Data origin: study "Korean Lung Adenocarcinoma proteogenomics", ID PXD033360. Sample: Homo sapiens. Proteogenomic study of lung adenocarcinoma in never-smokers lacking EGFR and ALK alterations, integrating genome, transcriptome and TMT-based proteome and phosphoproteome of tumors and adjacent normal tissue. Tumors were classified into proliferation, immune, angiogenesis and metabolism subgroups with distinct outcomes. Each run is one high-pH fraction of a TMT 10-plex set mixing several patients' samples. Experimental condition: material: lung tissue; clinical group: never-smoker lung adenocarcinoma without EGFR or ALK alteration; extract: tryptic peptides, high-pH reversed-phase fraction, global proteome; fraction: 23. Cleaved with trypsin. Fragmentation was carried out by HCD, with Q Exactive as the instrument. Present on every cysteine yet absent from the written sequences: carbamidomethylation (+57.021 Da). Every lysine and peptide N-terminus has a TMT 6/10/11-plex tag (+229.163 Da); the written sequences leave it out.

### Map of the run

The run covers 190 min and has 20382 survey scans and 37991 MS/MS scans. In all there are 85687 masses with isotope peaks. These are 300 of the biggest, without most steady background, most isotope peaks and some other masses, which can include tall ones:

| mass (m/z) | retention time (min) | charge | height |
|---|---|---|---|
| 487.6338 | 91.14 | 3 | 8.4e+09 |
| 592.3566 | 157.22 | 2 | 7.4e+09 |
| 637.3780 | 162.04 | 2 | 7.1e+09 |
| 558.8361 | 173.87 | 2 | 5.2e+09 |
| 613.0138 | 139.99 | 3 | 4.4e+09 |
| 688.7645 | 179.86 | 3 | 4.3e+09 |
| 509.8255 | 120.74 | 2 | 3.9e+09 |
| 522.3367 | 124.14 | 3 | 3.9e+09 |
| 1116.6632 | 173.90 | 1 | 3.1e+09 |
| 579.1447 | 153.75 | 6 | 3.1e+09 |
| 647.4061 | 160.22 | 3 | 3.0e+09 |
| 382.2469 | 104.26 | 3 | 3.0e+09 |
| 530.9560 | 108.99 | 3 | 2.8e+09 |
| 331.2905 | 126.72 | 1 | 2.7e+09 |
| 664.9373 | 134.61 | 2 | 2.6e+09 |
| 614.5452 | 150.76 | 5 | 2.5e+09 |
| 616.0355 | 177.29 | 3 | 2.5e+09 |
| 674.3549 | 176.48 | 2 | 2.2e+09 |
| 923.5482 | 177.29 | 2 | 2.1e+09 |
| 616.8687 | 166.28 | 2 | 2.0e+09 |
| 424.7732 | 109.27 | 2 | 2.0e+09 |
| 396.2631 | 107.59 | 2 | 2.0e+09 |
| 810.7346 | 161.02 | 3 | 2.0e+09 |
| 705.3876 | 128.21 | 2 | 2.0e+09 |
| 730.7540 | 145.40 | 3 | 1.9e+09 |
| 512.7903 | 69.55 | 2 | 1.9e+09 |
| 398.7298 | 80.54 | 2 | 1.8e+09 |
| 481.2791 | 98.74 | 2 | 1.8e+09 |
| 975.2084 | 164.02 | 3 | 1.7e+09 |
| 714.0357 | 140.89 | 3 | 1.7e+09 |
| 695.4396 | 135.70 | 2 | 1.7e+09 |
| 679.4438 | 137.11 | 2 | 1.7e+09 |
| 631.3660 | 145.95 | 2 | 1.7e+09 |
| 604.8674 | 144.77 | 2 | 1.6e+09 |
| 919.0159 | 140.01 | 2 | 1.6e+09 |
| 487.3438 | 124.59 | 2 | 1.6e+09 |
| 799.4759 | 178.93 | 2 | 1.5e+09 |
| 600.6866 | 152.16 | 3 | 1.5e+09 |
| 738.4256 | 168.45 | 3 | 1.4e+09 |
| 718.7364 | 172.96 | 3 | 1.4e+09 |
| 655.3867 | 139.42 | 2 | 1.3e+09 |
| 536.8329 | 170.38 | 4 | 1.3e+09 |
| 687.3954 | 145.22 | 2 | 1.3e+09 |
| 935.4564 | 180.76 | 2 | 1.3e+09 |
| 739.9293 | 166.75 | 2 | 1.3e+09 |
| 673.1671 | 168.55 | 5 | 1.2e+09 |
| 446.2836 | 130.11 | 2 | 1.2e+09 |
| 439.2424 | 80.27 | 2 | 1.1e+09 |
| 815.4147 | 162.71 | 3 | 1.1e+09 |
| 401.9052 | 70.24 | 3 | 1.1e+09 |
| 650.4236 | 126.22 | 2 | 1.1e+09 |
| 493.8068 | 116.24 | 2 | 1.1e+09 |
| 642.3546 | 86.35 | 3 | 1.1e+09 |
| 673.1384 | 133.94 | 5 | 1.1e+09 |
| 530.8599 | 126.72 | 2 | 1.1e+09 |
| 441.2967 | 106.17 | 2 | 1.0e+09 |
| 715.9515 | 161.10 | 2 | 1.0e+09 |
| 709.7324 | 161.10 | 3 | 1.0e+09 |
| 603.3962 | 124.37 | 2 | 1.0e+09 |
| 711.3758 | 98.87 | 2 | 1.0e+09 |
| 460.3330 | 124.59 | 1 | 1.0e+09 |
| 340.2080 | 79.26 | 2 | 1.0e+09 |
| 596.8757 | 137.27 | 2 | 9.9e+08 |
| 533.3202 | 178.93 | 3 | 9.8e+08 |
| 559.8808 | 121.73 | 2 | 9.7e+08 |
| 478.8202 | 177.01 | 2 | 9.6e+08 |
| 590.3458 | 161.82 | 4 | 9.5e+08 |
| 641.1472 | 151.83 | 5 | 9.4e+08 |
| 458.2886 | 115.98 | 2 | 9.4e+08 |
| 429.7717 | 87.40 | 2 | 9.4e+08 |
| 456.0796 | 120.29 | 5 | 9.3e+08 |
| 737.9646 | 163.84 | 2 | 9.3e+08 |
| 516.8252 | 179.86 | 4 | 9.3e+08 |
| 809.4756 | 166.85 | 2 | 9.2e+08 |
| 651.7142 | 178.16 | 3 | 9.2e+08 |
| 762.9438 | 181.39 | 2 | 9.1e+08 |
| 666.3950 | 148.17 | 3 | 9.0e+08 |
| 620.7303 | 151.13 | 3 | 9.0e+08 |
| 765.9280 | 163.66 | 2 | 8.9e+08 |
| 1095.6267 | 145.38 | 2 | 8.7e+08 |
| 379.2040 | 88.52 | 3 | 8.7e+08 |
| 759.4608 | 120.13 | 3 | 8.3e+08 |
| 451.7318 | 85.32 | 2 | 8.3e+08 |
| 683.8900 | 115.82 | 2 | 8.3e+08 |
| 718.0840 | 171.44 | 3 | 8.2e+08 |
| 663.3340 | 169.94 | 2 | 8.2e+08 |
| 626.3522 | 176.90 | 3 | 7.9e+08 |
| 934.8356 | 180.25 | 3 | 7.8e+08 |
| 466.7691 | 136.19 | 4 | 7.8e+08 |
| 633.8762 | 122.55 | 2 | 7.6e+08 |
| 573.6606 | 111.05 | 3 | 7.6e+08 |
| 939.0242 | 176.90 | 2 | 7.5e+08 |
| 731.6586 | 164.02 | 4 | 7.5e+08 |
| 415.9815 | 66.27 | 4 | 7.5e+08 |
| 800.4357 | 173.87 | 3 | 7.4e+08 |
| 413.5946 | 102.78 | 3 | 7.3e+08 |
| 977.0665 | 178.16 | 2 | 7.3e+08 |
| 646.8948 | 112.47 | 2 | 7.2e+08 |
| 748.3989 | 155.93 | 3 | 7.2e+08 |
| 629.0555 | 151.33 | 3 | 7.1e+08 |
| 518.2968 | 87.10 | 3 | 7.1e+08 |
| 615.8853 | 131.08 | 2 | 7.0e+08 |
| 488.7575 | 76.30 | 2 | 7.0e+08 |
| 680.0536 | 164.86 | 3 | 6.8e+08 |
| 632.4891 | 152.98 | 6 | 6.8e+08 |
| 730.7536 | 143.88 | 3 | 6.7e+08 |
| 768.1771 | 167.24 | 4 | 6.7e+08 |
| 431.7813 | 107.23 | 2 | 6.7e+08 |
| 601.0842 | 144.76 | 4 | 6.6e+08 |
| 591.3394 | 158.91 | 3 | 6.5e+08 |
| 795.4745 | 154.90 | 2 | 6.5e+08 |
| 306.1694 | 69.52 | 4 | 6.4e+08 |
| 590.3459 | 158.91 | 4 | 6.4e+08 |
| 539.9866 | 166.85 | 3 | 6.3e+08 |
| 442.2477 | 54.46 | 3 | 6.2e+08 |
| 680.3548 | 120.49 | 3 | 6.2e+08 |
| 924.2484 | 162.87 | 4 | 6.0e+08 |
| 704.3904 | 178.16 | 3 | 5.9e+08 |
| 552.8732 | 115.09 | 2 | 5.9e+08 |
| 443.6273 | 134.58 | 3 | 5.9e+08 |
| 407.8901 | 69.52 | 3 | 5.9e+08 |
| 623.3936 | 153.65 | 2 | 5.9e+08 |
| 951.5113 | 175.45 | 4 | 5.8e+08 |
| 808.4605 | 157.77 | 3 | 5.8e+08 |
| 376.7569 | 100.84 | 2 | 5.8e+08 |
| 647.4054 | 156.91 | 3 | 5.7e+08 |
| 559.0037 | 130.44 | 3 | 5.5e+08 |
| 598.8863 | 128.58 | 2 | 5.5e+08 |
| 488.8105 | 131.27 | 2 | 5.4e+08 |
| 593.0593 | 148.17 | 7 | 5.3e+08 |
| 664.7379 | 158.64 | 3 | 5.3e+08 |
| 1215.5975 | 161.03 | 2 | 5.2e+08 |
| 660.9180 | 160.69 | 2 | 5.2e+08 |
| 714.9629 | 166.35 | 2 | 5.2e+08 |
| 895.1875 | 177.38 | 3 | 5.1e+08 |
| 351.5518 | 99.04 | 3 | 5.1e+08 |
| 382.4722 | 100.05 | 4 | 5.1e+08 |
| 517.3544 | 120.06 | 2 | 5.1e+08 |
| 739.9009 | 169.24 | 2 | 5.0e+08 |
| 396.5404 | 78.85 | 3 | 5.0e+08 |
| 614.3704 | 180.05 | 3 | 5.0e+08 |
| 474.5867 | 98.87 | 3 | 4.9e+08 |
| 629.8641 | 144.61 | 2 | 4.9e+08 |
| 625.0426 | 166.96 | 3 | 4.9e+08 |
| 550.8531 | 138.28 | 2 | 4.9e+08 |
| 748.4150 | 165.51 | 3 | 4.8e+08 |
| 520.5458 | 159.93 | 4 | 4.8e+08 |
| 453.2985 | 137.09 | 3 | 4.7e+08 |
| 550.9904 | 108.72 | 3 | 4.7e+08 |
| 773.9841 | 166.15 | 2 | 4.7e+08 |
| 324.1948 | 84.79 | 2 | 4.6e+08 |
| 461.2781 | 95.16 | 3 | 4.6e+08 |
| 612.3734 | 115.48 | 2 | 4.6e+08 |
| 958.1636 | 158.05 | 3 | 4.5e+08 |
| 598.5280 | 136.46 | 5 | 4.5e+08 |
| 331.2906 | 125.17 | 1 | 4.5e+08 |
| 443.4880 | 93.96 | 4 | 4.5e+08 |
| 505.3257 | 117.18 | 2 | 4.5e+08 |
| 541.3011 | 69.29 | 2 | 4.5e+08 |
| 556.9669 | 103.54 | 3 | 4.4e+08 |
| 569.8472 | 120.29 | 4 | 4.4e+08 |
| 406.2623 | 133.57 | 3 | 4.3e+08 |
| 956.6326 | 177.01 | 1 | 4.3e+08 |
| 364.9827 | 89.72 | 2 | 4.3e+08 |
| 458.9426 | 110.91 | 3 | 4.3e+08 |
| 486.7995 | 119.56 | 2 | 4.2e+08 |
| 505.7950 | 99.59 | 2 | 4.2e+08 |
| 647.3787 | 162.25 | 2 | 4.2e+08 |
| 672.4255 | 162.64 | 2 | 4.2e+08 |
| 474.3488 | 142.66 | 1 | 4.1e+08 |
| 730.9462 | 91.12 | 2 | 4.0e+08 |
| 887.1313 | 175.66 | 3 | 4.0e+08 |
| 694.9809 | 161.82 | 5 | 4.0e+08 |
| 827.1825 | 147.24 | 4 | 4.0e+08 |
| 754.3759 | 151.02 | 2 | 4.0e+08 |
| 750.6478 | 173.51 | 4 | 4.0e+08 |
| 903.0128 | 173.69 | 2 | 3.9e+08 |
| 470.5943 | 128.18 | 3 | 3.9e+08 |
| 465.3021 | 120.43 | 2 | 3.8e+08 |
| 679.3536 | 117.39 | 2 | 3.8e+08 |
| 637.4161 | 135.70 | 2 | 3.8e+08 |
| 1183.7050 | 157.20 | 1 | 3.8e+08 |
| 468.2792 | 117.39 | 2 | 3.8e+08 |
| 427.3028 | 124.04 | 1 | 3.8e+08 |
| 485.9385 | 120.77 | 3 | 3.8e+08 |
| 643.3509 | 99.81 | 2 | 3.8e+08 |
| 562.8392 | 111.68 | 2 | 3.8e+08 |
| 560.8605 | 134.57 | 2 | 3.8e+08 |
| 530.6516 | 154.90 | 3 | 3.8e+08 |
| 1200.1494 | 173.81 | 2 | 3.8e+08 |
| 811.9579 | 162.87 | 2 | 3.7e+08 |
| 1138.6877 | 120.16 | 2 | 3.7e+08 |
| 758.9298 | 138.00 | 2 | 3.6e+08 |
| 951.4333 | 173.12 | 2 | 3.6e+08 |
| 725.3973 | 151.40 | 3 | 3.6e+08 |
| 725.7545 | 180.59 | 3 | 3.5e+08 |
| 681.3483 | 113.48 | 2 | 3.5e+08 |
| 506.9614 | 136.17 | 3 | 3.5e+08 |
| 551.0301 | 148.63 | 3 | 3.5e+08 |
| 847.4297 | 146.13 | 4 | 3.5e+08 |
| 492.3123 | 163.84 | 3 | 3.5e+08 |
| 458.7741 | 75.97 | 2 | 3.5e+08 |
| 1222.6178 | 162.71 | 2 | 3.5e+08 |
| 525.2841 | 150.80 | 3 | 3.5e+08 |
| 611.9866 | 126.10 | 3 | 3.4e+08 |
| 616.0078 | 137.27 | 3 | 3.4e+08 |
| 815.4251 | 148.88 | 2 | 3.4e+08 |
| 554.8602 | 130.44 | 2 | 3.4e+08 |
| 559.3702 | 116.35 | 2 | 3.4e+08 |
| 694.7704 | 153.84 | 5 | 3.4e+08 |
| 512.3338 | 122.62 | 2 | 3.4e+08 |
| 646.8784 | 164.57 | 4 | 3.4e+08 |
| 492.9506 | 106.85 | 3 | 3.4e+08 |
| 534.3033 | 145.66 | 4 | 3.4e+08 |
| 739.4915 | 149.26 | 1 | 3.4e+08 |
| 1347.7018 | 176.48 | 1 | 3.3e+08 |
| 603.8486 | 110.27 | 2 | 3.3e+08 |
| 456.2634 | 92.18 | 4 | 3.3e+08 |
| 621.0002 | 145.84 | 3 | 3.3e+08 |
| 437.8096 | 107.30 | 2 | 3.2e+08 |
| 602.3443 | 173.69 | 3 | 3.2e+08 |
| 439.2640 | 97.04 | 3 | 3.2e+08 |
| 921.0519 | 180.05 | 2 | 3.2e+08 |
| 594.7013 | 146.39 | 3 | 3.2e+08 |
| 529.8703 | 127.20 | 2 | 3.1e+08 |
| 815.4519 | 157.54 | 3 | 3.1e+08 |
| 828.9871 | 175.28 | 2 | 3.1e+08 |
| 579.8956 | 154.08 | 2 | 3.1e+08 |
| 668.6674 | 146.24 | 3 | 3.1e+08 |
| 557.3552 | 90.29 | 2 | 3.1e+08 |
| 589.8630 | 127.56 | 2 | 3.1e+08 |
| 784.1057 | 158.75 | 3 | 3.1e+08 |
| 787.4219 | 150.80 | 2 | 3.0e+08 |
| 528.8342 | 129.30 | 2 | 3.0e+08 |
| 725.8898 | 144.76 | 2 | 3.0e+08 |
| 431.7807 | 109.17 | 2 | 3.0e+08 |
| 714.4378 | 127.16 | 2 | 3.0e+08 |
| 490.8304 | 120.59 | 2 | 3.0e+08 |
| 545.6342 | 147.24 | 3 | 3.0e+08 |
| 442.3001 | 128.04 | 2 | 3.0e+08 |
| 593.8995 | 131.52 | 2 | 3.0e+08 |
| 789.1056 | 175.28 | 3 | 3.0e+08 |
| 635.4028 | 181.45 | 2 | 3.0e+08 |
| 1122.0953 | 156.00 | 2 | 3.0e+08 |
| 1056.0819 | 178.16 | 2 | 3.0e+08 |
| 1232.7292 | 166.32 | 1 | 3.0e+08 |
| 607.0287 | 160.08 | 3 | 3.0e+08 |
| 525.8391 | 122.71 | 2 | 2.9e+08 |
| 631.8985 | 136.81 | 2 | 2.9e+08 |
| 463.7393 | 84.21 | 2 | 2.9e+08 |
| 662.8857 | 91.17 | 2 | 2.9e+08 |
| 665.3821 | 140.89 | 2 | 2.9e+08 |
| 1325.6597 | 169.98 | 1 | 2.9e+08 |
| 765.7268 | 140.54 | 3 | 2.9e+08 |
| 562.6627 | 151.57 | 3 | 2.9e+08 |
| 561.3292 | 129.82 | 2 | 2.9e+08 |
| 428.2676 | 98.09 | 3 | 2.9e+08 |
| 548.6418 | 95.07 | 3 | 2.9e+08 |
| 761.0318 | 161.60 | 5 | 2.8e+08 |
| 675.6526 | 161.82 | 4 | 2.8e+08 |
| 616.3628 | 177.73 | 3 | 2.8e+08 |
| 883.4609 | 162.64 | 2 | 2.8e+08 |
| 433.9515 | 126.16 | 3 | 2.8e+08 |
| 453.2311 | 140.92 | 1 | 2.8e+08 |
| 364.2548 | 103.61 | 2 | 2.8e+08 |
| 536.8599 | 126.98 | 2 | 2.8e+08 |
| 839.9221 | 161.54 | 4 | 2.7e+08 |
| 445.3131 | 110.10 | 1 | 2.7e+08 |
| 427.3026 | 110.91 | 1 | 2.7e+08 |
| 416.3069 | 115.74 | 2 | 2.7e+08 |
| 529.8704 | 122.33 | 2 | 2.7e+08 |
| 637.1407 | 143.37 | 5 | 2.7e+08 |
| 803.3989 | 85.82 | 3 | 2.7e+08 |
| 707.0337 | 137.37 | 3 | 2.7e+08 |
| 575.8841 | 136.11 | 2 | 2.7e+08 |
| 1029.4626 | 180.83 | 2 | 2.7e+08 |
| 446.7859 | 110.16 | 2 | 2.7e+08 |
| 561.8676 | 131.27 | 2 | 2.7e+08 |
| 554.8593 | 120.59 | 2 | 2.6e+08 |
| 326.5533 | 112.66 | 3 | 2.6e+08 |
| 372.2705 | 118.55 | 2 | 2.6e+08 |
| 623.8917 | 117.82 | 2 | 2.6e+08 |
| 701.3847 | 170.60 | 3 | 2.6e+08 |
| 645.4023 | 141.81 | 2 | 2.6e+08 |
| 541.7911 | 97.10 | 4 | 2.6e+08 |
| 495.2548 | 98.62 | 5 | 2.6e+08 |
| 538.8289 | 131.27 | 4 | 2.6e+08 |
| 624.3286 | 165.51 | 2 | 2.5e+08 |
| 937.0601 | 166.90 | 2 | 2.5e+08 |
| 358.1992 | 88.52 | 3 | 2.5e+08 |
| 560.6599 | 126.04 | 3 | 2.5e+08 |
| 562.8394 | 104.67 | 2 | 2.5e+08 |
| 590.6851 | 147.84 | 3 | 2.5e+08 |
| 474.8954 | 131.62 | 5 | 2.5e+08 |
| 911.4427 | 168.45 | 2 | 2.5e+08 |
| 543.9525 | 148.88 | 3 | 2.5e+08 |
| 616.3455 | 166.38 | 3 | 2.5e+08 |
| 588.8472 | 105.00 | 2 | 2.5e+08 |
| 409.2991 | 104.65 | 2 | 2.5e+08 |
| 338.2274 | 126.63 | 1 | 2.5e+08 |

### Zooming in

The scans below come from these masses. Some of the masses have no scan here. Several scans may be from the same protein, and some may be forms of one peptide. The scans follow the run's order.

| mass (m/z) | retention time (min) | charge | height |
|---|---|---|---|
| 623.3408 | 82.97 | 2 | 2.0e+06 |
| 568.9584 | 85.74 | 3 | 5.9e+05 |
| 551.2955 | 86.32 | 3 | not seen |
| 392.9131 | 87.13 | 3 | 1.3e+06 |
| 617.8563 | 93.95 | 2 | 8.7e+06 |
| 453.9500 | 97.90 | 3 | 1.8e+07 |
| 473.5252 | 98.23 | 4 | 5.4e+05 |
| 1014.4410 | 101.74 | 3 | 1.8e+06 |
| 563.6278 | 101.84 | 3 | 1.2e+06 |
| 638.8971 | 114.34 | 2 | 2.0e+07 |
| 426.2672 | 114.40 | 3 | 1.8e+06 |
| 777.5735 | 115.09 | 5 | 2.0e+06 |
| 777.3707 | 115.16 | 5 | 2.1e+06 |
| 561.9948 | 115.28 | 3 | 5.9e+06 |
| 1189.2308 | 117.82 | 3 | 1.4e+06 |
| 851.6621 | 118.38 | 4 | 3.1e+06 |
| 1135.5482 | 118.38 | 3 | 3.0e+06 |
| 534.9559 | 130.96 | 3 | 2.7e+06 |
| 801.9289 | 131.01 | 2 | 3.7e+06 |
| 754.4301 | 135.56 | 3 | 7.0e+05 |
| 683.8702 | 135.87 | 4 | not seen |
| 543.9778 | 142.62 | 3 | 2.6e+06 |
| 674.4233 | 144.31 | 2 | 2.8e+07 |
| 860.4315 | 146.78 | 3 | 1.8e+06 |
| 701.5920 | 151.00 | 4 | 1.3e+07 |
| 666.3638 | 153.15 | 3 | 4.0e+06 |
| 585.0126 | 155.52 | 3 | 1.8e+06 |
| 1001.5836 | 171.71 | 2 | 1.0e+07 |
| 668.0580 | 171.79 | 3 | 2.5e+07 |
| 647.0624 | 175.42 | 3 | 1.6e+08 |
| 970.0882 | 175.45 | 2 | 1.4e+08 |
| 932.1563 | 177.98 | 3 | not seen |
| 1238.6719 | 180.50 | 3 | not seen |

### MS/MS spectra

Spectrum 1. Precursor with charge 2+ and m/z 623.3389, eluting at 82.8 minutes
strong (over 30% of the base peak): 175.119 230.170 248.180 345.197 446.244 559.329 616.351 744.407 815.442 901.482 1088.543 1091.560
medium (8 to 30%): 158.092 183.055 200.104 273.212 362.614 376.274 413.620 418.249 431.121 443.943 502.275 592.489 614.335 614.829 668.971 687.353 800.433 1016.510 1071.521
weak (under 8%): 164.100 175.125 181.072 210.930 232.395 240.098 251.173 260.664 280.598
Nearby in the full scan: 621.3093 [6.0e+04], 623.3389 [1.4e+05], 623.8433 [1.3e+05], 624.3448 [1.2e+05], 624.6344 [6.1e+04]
Possible peptides:
* DTLGQAQQR	99%
Protein: Calcium-binding and coiled-coil domain-containing protein 1 (CALCOCO1, Q9P1Z2)
Explained peaks:
230.170	cleaved tag
901.482	y8
744.407	b5
175.119	y1
616.351	b4
559.329	b3
815.442	b6
446.244	b2
345.197	b1
687.353	y6
614.829	p-NH3^2
418.249	a2
614.335	p-H2O^2
158.092	y1-NH3
800.433	y7
502.275	y4
200.104	int(QA)

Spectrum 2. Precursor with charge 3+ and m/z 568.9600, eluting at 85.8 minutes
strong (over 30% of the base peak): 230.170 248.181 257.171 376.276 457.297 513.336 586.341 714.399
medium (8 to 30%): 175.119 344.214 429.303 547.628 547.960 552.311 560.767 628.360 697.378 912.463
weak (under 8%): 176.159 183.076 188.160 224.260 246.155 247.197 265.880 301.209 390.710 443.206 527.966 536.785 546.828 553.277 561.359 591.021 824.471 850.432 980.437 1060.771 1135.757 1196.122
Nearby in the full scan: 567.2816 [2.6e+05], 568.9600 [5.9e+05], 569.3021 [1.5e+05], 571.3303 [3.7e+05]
Possible peptides:
* NIEQM(ox)DTDHK	99%
Protein: Thyroid receptor-interacting protein 11 (TRIP11, Q15643)
Explained peaks:
230.170	cleaved tag
376.276	y1
586.341	b3
714.399	b4
457.297	b2
513.336	y2
257.171	y2^2
344.214	b1
547.960	p-CH4SO^3 isotope
628.360	y3
912.463	b6-CH4SO
547.628	p-CH4SO^3
429.303	a2
697.378	b4-NH3

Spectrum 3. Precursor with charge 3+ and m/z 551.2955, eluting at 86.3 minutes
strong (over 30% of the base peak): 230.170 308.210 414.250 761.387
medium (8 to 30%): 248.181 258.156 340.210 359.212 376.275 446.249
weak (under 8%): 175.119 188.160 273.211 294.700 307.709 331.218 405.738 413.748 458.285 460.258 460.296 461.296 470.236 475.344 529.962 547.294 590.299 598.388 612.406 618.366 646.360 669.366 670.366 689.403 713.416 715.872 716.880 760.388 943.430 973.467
Possible peptides:
* ETSVDPDM(ox)RK	99%
Protein: Sepiapterin reductase (SPR, P35270)
Explained peaks:
308.210	y3-CH4SO^2
414.250	y5-CH4SO^2
761.387	b5
230.170	cleaved tag
340.210	y3^2
376.275	y1
446.249	y5^2
359.212	b1
529.962	p-CH4SO^3
547.294	b3
973.467	b7
646.360	b4
331.218	a1
460.258	b2
618.366	a4

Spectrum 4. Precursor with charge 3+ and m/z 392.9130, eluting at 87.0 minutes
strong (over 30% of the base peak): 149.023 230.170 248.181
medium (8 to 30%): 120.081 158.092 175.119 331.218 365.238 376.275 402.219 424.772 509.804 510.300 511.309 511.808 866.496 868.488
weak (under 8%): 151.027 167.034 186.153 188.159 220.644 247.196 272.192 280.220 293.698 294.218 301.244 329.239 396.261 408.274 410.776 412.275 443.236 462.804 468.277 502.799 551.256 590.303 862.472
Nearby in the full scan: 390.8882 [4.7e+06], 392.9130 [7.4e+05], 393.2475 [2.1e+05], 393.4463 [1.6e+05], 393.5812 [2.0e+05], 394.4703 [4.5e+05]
Possible peptides:
* KFGGPGR	98%
Protein: Lysine-specific demethylase 2A (KDM2A, Q9Y2K7) (or a close relative)
Explained peaks:
230.170	cleaved tag
175.119	y1
120.081	imm F
424.772	b4^2
158.092	y1-NH3
590.303	y6
443.236	y5
294.218	b1^2
396.261	b3^2

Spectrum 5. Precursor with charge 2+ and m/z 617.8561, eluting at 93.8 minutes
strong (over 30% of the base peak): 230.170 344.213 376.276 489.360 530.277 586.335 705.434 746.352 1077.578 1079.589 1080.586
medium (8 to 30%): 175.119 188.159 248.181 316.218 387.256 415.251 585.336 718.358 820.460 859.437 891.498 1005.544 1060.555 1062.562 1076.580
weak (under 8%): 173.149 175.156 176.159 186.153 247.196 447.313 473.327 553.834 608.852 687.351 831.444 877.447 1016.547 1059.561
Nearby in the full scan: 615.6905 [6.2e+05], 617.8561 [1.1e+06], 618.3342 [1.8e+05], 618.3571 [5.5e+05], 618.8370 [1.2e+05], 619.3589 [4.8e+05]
Possible peptides:
* NADSEIK	90%
* NADDTLK	5%
Protein: E3 SUMO-protein ligase RanBP2 (RANBP2, P49792) (or a close relative)
Explained peaks under the best match:
230.170	cleaved tag
530.277	b3
376.276	y1
746.352	b5
705.434	y4
344.213	b1
489.360	y2
859.437	b6
820.460	y5
718.358	a5
415.251	b2
316.218	a1
891.498	y6
387.256	a2
608.852	p-H2O^2
831.444	a6

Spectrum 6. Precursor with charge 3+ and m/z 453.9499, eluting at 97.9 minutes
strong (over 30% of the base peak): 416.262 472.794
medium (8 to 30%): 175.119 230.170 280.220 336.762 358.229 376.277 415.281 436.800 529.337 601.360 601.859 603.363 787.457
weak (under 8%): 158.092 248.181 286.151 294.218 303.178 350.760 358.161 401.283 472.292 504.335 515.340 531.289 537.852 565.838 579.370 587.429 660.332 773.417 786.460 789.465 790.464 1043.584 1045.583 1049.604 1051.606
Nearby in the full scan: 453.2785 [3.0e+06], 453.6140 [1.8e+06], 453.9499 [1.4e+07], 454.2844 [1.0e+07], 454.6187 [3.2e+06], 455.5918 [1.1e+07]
Possible peptides:
* KIEDLQR	99%
Protein: Myosin phosphatase Rho-interacting protein (MPRIP, Q6WCQ1)
Explained peaks:
472.794	b4^2
416.262	y3
230.170	cleaved tag
175.119	y1
529.337	b5^2
415.281	b3^2
158.092	y1-NH3
294.218	b1^2
531.289	y4
660.332	y5
286.151	y2-NH3
773.417	y6
350.760	b2^2
303.178	y2
358.161	int(IED)
587.429	b1

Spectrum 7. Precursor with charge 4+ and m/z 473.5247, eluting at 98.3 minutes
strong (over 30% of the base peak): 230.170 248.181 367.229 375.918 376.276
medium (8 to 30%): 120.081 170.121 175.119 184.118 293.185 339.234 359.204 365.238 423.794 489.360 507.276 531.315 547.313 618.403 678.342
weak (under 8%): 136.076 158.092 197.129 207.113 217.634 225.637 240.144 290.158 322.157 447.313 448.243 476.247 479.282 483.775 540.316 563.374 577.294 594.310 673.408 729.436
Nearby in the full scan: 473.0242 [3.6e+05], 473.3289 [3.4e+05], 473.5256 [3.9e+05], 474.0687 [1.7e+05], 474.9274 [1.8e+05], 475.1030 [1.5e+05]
Possible peptides: unknown

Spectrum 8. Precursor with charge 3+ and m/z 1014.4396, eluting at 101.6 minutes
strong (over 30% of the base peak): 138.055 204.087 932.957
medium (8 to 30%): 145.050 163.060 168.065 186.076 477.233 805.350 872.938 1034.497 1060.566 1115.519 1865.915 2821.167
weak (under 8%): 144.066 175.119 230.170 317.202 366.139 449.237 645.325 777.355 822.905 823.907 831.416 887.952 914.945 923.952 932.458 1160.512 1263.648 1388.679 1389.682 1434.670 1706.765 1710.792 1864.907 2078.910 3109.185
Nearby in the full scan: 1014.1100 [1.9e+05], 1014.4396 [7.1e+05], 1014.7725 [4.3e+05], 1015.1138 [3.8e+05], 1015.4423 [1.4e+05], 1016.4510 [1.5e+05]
Possible peptides:
* SCPACPGSN(HexNAc2Hex6)ITIR via the M+1 peak	90%
Protein: Myeloperoxidase (MPO, P05164)
Explained peaks:
932.957	Y1^2
204.087	HexNAc
138.055	HexNAc fragment
168.065	HexNAc-2H2O
186.076	HexNAc-H2O
1034.497	Y2^2
477.233	b2
805.350	b5
1115.519	Y3^2
1865.915	Y1 isotope
831.416	Y0^2
317.202	b1
366.139	HexHexNAc
230.170	cleaved tag
1864.907	Y1
777.355	a5
645.325	b4
175.119	y1
449.237	a2
144.066	HexNAc fragment
1160.512	b9

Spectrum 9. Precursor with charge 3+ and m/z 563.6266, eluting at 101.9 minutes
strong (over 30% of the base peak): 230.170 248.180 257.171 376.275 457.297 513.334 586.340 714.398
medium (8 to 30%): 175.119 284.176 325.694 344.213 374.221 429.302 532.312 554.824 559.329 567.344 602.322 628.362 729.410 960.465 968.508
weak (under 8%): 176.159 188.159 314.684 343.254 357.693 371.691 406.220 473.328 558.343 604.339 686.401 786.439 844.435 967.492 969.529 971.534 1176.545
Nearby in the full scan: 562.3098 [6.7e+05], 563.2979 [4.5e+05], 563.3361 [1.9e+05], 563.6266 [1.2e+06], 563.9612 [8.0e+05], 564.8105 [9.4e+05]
Relative to scan 2, the neutral mass is about 16.00 Da lighter. Recurring here: that scan's b1, b2, b3, b4, y1, y2, y2^2 and y3.
Possible peptides:
* NIEQMDTDHK	99%
Protein: Thyroid receptor-interacting protein 11 (TRIP11, Q15643)
Explained peaks:
230.170	cleaved tag
376.275	y1
586.340	b3
257.171	y2^2
513.334	y2
457.297	b2
714.398	b4
344.213	b1
960.465	b6
429.302	a2
628.362	y3
729.410	y4
314.684	y3^2
686.401	a4
844.435	y5
558.343	a3
1176.545	b8

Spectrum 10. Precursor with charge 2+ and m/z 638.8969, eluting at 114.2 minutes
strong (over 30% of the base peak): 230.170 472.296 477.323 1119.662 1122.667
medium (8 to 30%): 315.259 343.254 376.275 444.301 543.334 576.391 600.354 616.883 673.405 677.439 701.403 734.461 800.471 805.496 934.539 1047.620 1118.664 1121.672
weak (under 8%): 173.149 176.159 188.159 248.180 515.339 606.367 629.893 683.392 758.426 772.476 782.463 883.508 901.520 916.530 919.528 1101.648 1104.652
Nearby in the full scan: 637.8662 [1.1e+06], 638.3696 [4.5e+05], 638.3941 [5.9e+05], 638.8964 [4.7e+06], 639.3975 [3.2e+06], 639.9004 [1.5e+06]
Possible peptides:
* LEAGTVTK	99%
Protein: Arpin (ARPIN, Q7Z6K5)
Explained peaks:
230.170	cleaved tag
472.296	b2
477.323	y2
376.275	y1
343.254	b1
701.403	b5
315.259	a1
805.496	y6
734.461	y5
800.471	b6
934.539	y7
543.334	b3
600.354	b4
444.301	a2
576.391	y3
673.405	a5
677.439	y4
901.520	b7
916.530	y7-H2O
683.392	b5-H2O
629.893	p-H2O^2
782.463	b6-H2O
515.339	a3
772.476	a6
883.508	b7-H2O

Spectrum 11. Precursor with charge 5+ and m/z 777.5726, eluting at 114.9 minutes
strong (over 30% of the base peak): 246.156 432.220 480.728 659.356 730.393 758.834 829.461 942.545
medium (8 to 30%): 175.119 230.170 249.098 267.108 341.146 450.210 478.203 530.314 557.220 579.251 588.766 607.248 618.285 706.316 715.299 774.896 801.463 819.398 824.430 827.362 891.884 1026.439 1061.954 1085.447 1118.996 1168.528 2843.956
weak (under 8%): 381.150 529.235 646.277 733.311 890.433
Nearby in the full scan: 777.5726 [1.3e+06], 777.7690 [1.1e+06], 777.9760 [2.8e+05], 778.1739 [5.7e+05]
Possible peptides:
* AGTAEAVIPENHEVLAGPDEHPQDTDARDADGEAR via the M+1 peak	99%
Protein: Ubiquitin carboxyl-terminal hydrolase MINDY-1 (MINDY1, Q8N5J2)
Explained peaks:
480.728	y9^2
730.393	b6
829.461	b7
758.834	y14^2
659.356	b5
246.156	y2
432.220	y4
942.545	b8
607.248	int(PENHE)
774.896	b13^2
530.314	b4
618.285	y6
175.119	y1
267.108	int(HE)
588.766	y11^2
341.146	int(PEN)
824.430	b14^2
706.316	int(PENHEV)
1026.439	y19^2
1061.954	y20^2
801.463	a7
557.220	int(PQDTD)
478.203	int(PENH)
891.884	y16^2
827.362	y15^2
249.098	int(HE-H2O)
230.170	cleaved tag
715.299	y7-H2O
381.150	int(ENH)
529.235	y5-H2O
646.277	y12^2
733.311	y7

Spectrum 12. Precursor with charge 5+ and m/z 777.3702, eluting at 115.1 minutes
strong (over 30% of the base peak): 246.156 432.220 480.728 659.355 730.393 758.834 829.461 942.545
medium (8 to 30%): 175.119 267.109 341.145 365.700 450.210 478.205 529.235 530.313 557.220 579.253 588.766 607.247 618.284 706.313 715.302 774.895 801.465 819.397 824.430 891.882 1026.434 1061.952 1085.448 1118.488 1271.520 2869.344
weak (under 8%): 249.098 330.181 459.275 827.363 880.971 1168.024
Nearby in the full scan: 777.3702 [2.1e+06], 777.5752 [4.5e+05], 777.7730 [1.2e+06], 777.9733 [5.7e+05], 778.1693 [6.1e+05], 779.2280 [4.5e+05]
Possible peptides:
* AGTAEAVIPENHEVLAGPDEHPQDTDARDADGEAR	99%
Protein: Ubiquitin carboxyl-terminal hydrolase MINDY-1 (MINDY1, Q8N5J2)
Explained peaks:
480.728	y9^2
730.393	b6
829.461	b7
758.834	y14^2
942.545	b8
246.156	y2
432.220	y4
659.355	b5
607.247	int(PENHE)
341.145	int(PEN)
706.313	int(PENHEV)
267.109	int(HE)
175.119	y1
774.895	b13^2
1026.434	y19^2
530.313	b4
824.430	b14^2
588.766	y11^2
478.205	int(PENH)
1061.952	y20^2
891.882	y16^2
715.302	y7-H2O
618.284	y6
529.235	y5-H2O
1118.488	y21^2
801.465	a7
557.220	int(PQDTD)
249.098	int(HE-H2O)
880.971	b15^2
459.275	b3
1168.024	y22^2
827.363	y15^2

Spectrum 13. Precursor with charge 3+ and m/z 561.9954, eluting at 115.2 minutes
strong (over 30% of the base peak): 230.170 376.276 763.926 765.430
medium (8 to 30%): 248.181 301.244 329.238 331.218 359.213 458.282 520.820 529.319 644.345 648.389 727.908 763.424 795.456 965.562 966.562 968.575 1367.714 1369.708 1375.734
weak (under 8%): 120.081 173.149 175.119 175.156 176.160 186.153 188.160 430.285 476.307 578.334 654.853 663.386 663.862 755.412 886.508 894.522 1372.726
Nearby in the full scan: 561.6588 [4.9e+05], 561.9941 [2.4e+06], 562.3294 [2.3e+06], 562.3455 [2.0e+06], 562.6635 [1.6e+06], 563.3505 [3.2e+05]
Possible peptides:
* EVADCFKK	99%
Protein: E3 SUMO-protein ligase RanBP2 (RANBP2, P49792)
Explained peaks:
230.170	cleaved tag
376.276	y1
520.820	y4^2
644.345	b4
359.213	b1
331.218	a1
458.282	b2
529.319	b3
663.386	y7^2
654.853	b7^2
120.081	imm F
578.334	y5^2
430.285	a2

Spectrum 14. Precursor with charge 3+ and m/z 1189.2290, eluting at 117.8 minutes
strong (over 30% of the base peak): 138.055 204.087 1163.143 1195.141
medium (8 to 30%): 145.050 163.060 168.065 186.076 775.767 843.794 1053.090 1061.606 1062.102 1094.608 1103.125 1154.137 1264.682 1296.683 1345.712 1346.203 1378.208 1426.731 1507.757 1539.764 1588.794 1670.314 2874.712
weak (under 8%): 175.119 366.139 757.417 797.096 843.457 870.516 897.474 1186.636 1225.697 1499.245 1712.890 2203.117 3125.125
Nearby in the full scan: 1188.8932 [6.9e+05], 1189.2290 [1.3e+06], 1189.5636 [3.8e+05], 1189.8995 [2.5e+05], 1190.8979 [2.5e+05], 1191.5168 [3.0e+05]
Possible peptides: not identified

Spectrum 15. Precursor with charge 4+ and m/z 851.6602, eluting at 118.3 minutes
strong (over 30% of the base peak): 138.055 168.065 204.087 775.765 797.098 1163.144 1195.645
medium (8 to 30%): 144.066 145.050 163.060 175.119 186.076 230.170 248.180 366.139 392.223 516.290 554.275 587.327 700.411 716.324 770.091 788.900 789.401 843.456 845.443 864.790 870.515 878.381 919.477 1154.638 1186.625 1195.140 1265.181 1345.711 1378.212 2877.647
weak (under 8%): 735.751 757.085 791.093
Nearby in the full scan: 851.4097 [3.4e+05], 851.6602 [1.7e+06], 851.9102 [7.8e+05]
Possible peptides:
* NLRN(HexNAc2Hex5)M(ox)SNQLGLLAVNQR via the M+1 peak	90%
Protein: Myeloperoxidase (MPO, P05164)
Explained peaks:
138.055	HexNAc fragment
204.087	HexNAc
168.065	HexNAc-2H2O
1195.645	Y1^2 isotope
797.098	Y1^3
587.327	y5
870.515	y8
1195.140	Y1^2
186.076	HexNAc-H2O
516.290	y4
700.411	y6
144.066	HexNAc fragment
864.790	Y2^3
230.170	cleaved tag
366.139	HexHexNAc
175.119	y1

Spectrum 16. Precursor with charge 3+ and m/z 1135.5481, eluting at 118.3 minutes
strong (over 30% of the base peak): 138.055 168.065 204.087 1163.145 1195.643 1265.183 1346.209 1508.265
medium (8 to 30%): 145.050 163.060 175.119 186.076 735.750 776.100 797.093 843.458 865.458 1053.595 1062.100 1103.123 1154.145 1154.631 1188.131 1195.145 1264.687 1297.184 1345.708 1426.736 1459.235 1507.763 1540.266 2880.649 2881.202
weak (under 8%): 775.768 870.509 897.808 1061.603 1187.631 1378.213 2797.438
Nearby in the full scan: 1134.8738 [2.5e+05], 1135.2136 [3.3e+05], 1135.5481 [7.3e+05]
Possible peptides: none found

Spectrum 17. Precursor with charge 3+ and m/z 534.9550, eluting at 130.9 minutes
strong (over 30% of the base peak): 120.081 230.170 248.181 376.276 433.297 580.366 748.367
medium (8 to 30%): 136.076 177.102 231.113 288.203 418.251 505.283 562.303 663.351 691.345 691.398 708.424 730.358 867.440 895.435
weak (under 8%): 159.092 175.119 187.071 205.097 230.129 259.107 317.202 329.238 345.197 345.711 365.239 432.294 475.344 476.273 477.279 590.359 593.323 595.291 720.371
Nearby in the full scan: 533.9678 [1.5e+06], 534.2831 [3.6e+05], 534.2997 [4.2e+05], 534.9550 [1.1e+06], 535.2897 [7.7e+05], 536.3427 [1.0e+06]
Possible peptides:
* STSGEGFQFGK	99%
Protein: E3 SUMO-protein ligase RanBP2 (RANBP2, P49792) (or a close relative)
Explained peaks:
120.081	imm F
433.297	y2
748.367	b6
580.366	y3
230.170	cleaved tag
376.276	y1
691.345	b5
562.303	b4
691.398	y4-NH3
867.440	a7
177.102	int(GF-CO)
663.351	a5
505.283	b3
895.435	b7
708.424	y4
730.358	b6-H2O
418.251	b2
317.202	b1
187.071	int(GE)
720.371	a6
205.097	int(GF)

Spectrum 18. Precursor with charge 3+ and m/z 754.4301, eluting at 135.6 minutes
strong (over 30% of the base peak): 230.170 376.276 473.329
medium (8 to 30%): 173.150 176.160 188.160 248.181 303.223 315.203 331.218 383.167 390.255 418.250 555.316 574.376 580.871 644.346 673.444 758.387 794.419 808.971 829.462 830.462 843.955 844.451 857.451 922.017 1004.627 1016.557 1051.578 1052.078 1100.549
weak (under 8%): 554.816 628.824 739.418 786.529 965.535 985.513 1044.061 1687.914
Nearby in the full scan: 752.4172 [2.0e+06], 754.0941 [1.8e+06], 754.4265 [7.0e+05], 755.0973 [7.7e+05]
Possible peptides:
* TSPENVQDRFALVTPK via the M+1 peak	99%
Protein: E3 SUMO-protein ligase RanBP2 (RANBP2, P49792)
Explained peaks:
230.170	cleaved tag
473.329	y2
376.276	y1
580.871	y8^2
418.250	b2
331.218	b1
574.376	y3
758.387	b5
673.444	y4
857.451	b6
794.419	b12^2
1100.549	b8
644.346	b4
303.223	a1
844.451	b13^2 isotope
390.255	a2
922.017	y14^2
830.462	a6 isotope
843.955	b13^2
1004.627	y7
808.971	y12^2
829.462	a6
965.535	y15^2
786.529	y5
628.824	b9^2
985.513	b7

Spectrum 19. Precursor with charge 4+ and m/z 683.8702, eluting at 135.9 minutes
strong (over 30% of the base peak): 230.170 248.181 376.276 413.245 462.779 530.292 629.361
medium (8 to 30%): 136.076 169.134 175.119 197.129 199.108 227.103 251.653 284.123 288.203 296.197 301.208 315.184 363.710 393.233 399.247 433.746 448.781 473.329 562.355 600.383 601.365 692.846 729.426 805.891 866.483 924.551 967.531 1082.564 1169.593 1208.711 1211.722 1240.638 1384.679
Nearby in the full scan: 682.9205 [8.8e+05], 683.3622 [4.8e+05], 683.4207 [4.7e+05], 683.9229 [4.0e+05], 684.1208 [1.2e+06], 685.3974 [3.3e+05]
Possible peptides:
* YHVPVVVVPEGSASDTHEQAILR	99%
Protein: Dolichyl-diphosphooligosaccharide--protein glycosyltransferase subunit 2 (RPN2, P04844)
Explained peaks:
629.361	b3
413.245	b5^2
530.292	b2
230.170	cleaved tag
462.779	b6^2
363.710	b4^2
175.119	y1
197.129	int(VP)
296.197	int(VPV)
169.134	int(VP-CO)
805.891	y15^2
1169.593	y10
315.184	b3^2
729.426	y6
967.531	y8
1384.679	y13
227.103	int(PE)
199.108	int(PE-CO)
600.383	y5
866.483	y7
393.233	b1
136.076	imm Y
284.123	int(PEG)
433.746	y7^2
1082.564	y9
601.365	a3
1240.638	y11
692.846	y13^2
924.551	b6
288.203	y2

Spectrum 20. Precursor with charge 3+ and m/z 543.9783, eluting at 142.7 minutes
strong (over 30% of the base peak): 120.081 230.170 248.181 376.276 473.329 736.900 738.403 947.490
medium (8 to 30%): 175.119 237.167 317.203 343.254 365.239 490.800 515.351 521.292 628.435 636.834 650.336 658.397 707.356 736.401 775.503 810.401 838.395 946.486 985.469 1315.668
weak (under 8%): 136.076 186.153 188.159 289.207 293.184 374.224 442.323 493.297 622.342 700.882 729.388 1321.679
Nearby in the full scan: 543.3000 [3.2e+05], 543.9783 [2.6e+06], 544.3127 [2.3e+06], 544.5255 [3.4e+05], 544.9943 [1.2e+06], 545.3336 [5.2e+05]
Possible peptides:
* SGFEGMFIRK	99%
Protein: E3 SUMO-protein ligase RanBP2 (RANBP2, P49792)
Explained peaks:
230.170	cleaved tag
376.276	y1
120.081	imm F
707.356	b5
490.800	y6^2
838.395	b6
521.292	b3
515.351	y2-NH3
628.435	y3-NH3
650.336	b4
810.401	a6
775.503	y4-NH3
985.469	b7
317.203	b1
622.342	a4
289.207	a1
374.224	b2
493.297	a3

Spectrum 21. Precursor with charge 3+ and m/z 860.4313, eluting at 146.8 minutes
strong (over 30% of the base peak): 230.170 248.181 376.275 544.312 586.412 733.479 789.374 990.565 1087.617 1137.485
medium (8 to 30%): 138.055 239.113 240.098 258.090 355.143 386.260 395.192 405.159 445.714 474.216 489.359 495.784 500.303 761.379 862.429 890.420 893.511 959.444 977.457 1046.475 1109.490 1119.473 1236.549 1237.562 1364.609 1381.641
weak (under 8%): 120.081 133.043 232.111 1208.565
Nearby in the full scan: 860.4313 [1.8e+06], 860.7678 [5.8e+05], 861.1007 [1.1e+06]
Possible peptides:
* GVNCETSCVQQPPCFPLK	99%
Protein: Myeloperoxidase (MPO, P05164)
Explained peaks:
586.412	y3
1087.617	y7
544.312	y7^2
230.170	cleaved tag
376.275	y1
990.565	y6
789.374	b5
1137.485	b8
733.479	y4
890.420	b6
258.090	int(PC)
1109.490	a8
977.457	b7
500.303	b3
489.359	y2
495.784	y6^2
355.143	int(PPC)
386.260	b2
1237.562	b9 isotope
862.429	a6
1364.609	b10
1236.549	b9
1119.473	b8-H2O
959.444	b7-H2O
761.379	a5
893.511	y5
405.159	int(PCF)
1208.565	a9
120.081	imm F
133.043	imm C(cam)

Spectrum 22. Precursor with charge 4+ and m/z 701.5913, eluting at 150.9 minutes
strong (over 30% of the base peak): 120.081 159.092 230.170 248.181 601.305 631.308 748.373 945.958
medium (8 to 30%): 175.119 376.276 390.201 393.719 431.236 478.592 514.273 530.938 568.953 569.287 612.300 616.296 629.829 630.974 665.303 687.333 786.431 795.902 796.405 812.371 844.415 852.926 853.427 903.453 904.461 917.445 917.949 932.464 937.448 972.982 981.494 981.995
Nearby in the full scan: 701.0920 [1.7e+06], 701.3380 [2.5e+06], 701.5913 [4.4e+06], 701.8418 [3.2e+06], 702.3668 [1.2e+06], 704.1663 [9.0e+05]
Possible peptides:
* LRDGDRFWWENEGVFSM(ox)QQR via the M+2 peak	90%
Protein: Myeloperoxidase (MPO, P05164)
Explained peaks:
120.081	imm F
748.373	y6-CH4SO
601.305	y5-CH4SO
945.958	b13^2
631.308	b13^3 isotope
159.092	imm W
230.170	cleaved tag
665.303	y5
904.461	y8-CH4SO
937.448	b13-NH3^2
514.273	y4-CH4SO
630.974	b13^3
175.119	y1
569.287	b11^3 isotope
917.949	b12^2 isotope
786.431	b5
812.371	y6
796.405	b10^2 isotope
853.427	b11^2 isotope
431.236	y3
917.445	b12^2
568.953	b11^3
795.902	b10^2
530.938	b10^3
393.719	b5^2
629.829	b8-NH3^2
852.926	b11^2
844.415	b11-NH3^2

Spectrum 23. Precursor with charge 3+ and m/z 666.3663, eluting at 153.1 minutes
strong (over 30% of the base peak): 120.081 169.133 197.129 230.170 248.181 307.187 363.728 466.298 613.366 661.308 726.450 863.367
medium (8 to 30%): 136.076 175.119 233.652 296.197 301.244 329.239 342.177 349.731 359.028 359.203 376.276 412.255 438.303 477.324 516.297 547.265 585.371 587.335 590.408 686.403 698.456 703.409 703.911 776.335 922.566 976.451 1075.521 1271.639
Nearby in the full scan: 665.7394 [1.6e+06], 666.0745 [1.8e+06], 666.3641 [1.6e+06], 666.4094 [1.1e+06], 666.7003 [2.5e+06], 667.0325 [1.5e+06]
Possible peptides:
* VHFLPVVISDNGMPSR	99%
Protein: Cadherin-5 (CDH5, P33151)
Explained peaks:
466.298	b2
726.450	b4
230.170	cleaved tag
613.366	b3
169.133	int(PV-CO)
120.081	imm F
863.367	y8
661.308	y6
363.728	b4^2
307.187	b3^2
197.129	int(PV)
976.451	y9
329.239	b1
342.177	y3-NH3
1075.521	y10
359.203	y3
585.371	a3
175.119	y1
301.244	a1
296.197	int(PVV)
1271.639	y12
412.255	b5^2
776.335	y7
698.456	a4
438.303	a2
547.265	y5
233.652	b2^2
922.566	b6

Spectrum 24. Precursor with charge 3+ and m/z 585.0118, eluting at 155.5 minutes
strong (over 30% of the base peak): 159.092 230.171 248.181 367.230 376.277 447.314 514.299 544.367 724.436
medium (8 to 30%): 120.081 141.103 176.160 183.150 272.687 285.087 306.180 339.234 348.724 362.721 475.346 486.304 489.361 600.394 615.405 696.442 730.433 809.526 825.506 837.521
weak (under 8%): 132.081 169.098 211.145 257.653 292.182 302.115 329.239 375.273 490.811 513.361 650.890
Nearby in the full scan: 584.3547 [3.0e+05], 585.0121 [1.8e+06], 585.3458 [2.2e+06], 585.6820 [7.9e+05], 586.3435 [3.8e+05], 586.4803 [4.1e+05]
Possible peptides:
* HFPLLWDAPAK	99%
Protein: Acetylgalactosaminyl-O-glycosyl-glycoprotein beta-1,3-N-acetylglucosaminyltransferase (B3GNT6, Q6ZMB0)
Explained peaks:
514.299	b2
544.367	y3
376.277	y1
230.171	cleaved tag
367.230	b1
159.092	imm W
447.314	y2
724.436	b4
615.405	y4
362.721	b4^2
306.180	b3^2
272.687	y3^2
837.521	b5
486.304	a2
120.081	imm F
730.433	y5
696.442	a4
141.103	int(AP-CO)
183.150	int(PL-CO)
809.526	a5
339.234	a1
302.115	int(WD)
257.653	b2^2
169.098	int(AP)
211.145	int(PL)

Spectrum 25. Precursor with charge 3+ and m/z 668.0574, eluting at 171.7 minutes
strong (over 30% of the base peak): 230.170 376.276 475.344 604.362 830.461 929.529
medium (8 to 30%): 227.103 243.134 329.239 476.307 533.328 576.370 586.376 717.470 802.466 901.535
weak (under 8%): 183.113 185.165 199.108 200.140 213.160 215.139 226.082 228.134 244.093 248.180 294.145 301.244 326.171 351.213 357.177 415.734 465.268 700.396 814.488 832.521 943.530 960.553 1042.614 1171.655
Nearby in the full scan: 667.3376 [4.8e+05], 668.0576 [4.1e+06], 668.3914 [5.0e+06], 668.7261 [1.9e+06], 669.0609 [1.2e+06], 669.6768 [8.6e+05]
Possible peptides:
* VFGAPEVLENLEVK	99%
Protein: Nuclear pore membrane glycoprotein 210 (NUP210, Q8TEM1)
Explained peaks:
830.461	b6
604.362	b4
376.276	y1
475.344	y2
929.529	b7
230.170	cleaved tag
533.328	b3
227.103	int(PE)
329.239	b1
576.370	a4
802.466	a6
717.470	y4
243.134	int(LE)
586.376	y3-H2O
476.307	b2
901.535	a7
326.171	int(PEV)
357.177	int(LEN)
301.244	a1
1042.614	b8
960.553	y6
199.108	int(PE-CO)
943.530	y6-NH3
814.488	y5-NH3
215.139	int(LE-CO)
200.140	int(NL-CO)
244.093	int(EN)
228.134	int(NL)
226.082	int(EN-H2O)
1171.655	b9
185.165	int(VL-CO)
213.160	int(VL)

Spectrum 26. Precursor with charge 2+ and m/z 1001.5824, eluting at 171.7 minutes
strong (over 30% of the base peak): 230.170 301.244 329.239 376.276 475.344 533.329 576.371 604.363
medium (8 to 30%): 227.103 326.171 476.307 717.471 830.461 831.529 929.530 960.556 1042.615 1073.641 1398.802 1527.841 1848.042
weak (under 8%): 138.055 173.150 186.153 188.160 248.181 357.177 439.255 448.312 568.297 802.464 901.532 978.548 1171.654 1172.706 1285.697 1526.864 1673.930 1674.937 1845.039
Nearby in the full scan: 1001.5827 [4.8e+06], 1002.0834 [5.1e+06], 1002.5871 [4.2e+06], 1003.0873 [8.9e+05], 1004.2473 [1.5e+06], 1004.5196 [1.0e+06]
The same neutral mass as scan 25, at another charge and at about the same time. Recurring here: that scan's b6, b7, b8, b9, y1, y2, y4 and y6.
Possible peptides:
* VFGAPEVLENLEVK	99%
Protein: Nuclear pore membrane glycoprotein 210 (NUP210, Q8TEM1)
Explained peaks:
230.170	cleaved tag
329.239	b1
604.363	b4
533.329	b3
376.276	y1
301.244	a1
576.371	a4
475.344	y2
476.307	b2
830.461	b6
929.530	b7
326.171	int(PEV)
227.103	int(PE)
717.471	y4
960.556	y6
1073.641	y7
1042.615	b8
1674.937	y13 isotope
1285.697	b10
1673.930	y13
1171.654	b9
448.312	a2
1172.706	y8
901.532	a7
568.297	int(PEVLE)
357.177	int(LEN)
1526.864	y12
439.255	int(PEVL)
802.464	a6

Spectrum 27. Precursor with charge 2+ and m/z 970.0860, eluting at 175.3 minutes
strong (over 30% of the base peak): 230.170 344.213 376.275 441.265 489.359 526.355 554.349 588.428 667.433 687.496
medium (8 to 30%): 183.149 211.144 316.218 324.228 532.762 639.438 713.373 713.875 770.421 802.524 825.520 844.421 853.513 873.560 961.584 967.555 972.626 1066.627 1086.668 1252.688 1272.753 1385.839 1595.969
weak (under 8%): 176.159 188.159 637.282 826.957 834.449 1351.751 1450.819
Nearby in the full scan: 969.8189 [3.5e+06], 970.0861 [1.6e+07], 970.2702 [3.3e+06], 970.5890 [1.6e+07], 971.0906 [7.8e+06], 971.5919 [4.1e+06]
Possible peptides:
* NPILWNVADVVIK	90%
Protein: Dolichyl-diphosphooligosaccharide--protein glycosyltransferase subunit 2 (RPN2, P04844)
Explained peaks:
344.213	b1
230.170	cleaved tag
554.349	b3
667.433	b4
376.275	y1
489.359	y2
588.428	y3
441.265	b2
526.355	a3
687.496	y4
316.218	a1
967.555	b6
873.560	y6
853.513	b5
1086.668	y8
1252.688	b9
1272.753	y9
802.524	y5
211.144	int(PI)
972.626	y7
183.149	int(PI-CO)
1066.627	b7
639.438	a4
1385.839	y10
825.520	a5
324.228	int(PIL)
961.584	p-NH3^2
1595.969	y12
1450.819	b11
1351.751	b10

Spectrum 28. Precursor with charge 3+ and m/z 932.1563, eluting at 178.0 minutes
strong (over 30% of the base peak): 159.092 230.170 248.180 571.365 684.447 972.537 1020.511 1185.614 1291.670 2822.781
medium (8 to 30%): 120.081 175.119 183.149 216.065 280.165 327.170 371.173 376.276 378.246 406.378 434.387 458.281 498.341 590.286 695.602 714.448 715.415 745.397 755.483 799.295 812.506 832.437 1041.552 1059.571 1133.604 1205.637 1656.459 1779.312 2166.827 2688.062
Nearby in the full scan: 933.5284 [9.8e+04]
Possible peptides:
* DLLLAGCSWSAVSALSTSSCPLLR via the M+1 peak	99%
Protein: Lysine-specific demethylase 2A (KDM2A, Q9Y2K7)
Explained peaks:
684.447	b4
1020.511	y9
159.092	imm W
571.365	b3
230.170	cleaved tag
1291.670	y12
972.537	b7
832.437	y7
1059.571	b8
498.341	y4
175.119	y1
755.483	b5
812.506	b6
745.397	y6
1133.604	y10
1041.552	b8-H2O
458.281	b2
371.173	int(CPL)

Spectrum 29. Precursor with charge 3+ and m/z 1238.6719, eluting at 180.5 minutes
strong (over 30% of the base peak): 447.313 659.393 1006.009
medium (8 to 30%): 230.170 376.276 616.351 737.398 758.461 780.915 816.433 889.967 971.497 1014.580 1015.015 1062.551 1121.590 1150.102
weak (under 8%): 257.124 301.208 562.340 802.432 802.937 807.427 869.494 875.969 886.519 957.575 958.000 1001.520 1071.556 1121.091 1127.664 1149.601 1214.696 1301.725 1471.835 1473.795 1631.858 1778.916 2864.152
Possible peptides:
* ASLDRPFTNLESAFYSIVGLSSLGAQVPDAK via the M+2 peak	99%
Protein: Dolichyl-diphosphooligosaccharide--protein glycosyltransferase subunit 2 (RPN2, P04844)
Explained peaks:
659.393	y4
447.313	y2
1006.009	b16-H2O^2
816.433	b13^2
1015.015	b16^2
889.967	b14^2
230.170	cleaved tag
758.461	y5
1014.580	y8
971.497	b15^2
616.351	b4
780.915	b12^2
1150.102	b19^2 isotope
376.276	y1
1062.551	b17-H2O^2
737.398	b11^2
1121.590	b18^2 isotope
1149.601	b19^2
1301.725	y11
807.427	b13-H2O^2
562.340	y3
1071.556	b17^2
1121.091	b18^2
886.519	y6
1473.795	b11
1214.696	y10
1778.916	b14
257.124	int(GAQ)
1471.835	y13
1631.858	b13
301.208	b1
1127.664	y9

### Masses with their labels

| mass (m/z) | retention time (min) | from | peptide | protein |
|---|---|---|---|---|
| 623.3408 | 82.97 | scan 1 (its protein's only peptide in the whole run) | DTLGQAQQR | CALCOCO1 (rests on one peptide) |
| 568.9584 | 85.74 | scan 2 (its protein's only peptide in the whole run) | NIEQM(ox)DTDHK | TRIP11 (rests on one peptide) |
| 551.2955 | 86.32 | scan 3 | ETSVDPDM(ox)RK | SPR |
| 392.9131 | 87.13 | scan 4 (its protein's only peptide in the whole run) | KFGGPGR | KDM2A (or a close relative) (rests on one peptide) |
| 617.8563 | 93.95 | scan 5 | NADSEIK | RANBP2 (or a close relative) |
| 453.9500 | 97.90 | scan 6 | KIEDLQR | MPRIP |
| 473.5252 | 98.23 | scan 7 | unknown | - |
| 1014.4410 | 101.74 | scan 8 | SCPACPGSN(HexNAc2Hex6)ITIR via the M+1 peak | MPO |
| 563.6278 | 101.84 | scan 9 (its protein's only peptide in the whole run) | NIEQMDTDHK | TRIP11 (rests on one peptide) |
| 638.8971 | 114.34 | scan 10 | LEAGTVTK | ARPIN |
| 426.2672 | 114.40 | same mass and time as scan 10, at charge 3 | LEAGTVTK | ARPIN |
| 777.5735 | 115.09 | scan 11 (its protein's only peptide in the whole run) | AGTAEAVIPENHEVLAGPDEHPQDTDARDADGEAR via the M+1 peak | MINDY1 (rests on one peptide) |
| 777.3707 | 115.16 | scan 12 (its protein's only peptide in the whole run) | AGTAEAVIPENHEVLAGPDEHPQDTDARDADGEAR | MINDY1 (rests on one peptide) |
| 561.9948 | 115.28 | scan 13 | EVADCFKK | RANBP2 |
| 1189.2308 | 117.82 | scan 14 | unknown | - |
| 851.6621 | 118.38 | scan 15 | NLRN(HexNAc2Hex5)M(ox)SNQLGLLAVNQR via the M+1 peak | MPO |
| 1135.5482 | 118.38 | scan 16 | unknown | - |
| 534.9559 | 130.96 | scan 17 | STSGEGFQFGK | RANBP2 (or a close relative) |
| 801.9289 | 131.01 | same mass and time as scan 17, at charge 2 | STSGEGFQFGK | RANBP2 (or a close relative) |
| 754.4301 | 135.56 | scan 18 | TSPENVQDRFALVTPK via the M+1 peak | RANBP2 |
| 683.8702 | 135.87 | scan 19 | YHVPVVVVPEGSASDTHEQAILR | RPN2 |
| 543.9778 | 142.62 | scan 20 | SGFEGMFIRK | RANBP2 |
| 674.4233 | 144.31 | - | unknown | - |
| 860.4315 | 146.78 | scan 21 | GVNCETSCVQQPPCFPLK | MPO |
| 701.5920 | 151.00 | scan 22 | LRDGDRFWWENEGVFSM(ox)QQR via the M+2 peak | MPO |
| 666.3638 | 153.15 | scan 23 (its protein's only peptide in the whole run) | VHFLPVVISDNGMPSR | CDH5 (rests on one peptide) |
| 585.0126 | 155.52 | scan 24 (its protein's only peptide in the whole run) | HFPLLWDAPAK | B3GNT6 (rests on one peptide) |
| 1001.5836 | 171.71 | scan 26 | VFGAPEVLENLEVK | NUP210 |
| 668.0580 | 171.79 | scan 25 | VFGAPEVLENLEVK | NUP210 |
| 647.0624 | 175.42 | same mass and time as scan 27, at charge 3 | NPILWNVADVVIK | RPN2 |
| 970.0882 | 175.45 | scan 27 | NPILWNVADVVIK | RPN2 |
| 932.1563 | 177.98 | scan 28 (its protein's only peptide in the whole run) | DLLLAGCSWSAVSALSTSSCPLLR via the M+1 peak | KDM2A (rests on one peptide) |
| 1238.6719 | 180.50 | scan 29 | ASLDRPFTNLESAFYSIVGLSSLGAQVPDAK via the M+2 peak | RPN2 |

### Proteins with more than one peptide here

- Scans 4 and 28: 2 peptides of Lysine-specific demethylase 2A (KDM2A, Q9Y2K7). These scans cover residues 593-599 and 981-1004 of its 1162 residues. 1 of the peptides could also come from a close relative.
- Scans 5, 13, 17, 18 and 20: 5 peptides of E3 SUMO-protein ligase RanBP2 (RANBP2, P49792). These scans cover residues 770-776, 1399-1414, 1773-1782, 1953-1963 and 3028-3035 of its 3224 residues. 2 of the peptides could also come from a close relative.
- Scans 8, 15, 21 and 22: 4 peptides of Myeloperoxidase (MPO, P05164). These scans cover residues 278-295, 315-327, 352-368 and 672-691 of its 745 residues.
- Scans 19, 27 and 29: 3 peptides of Dolichyl-diphosphooligosaccharide--protein glycosyltransferase subunit 2 (RPN2, P04844). These scans cover residues 39-69, 267-289 and 492-504 of its 631 residues.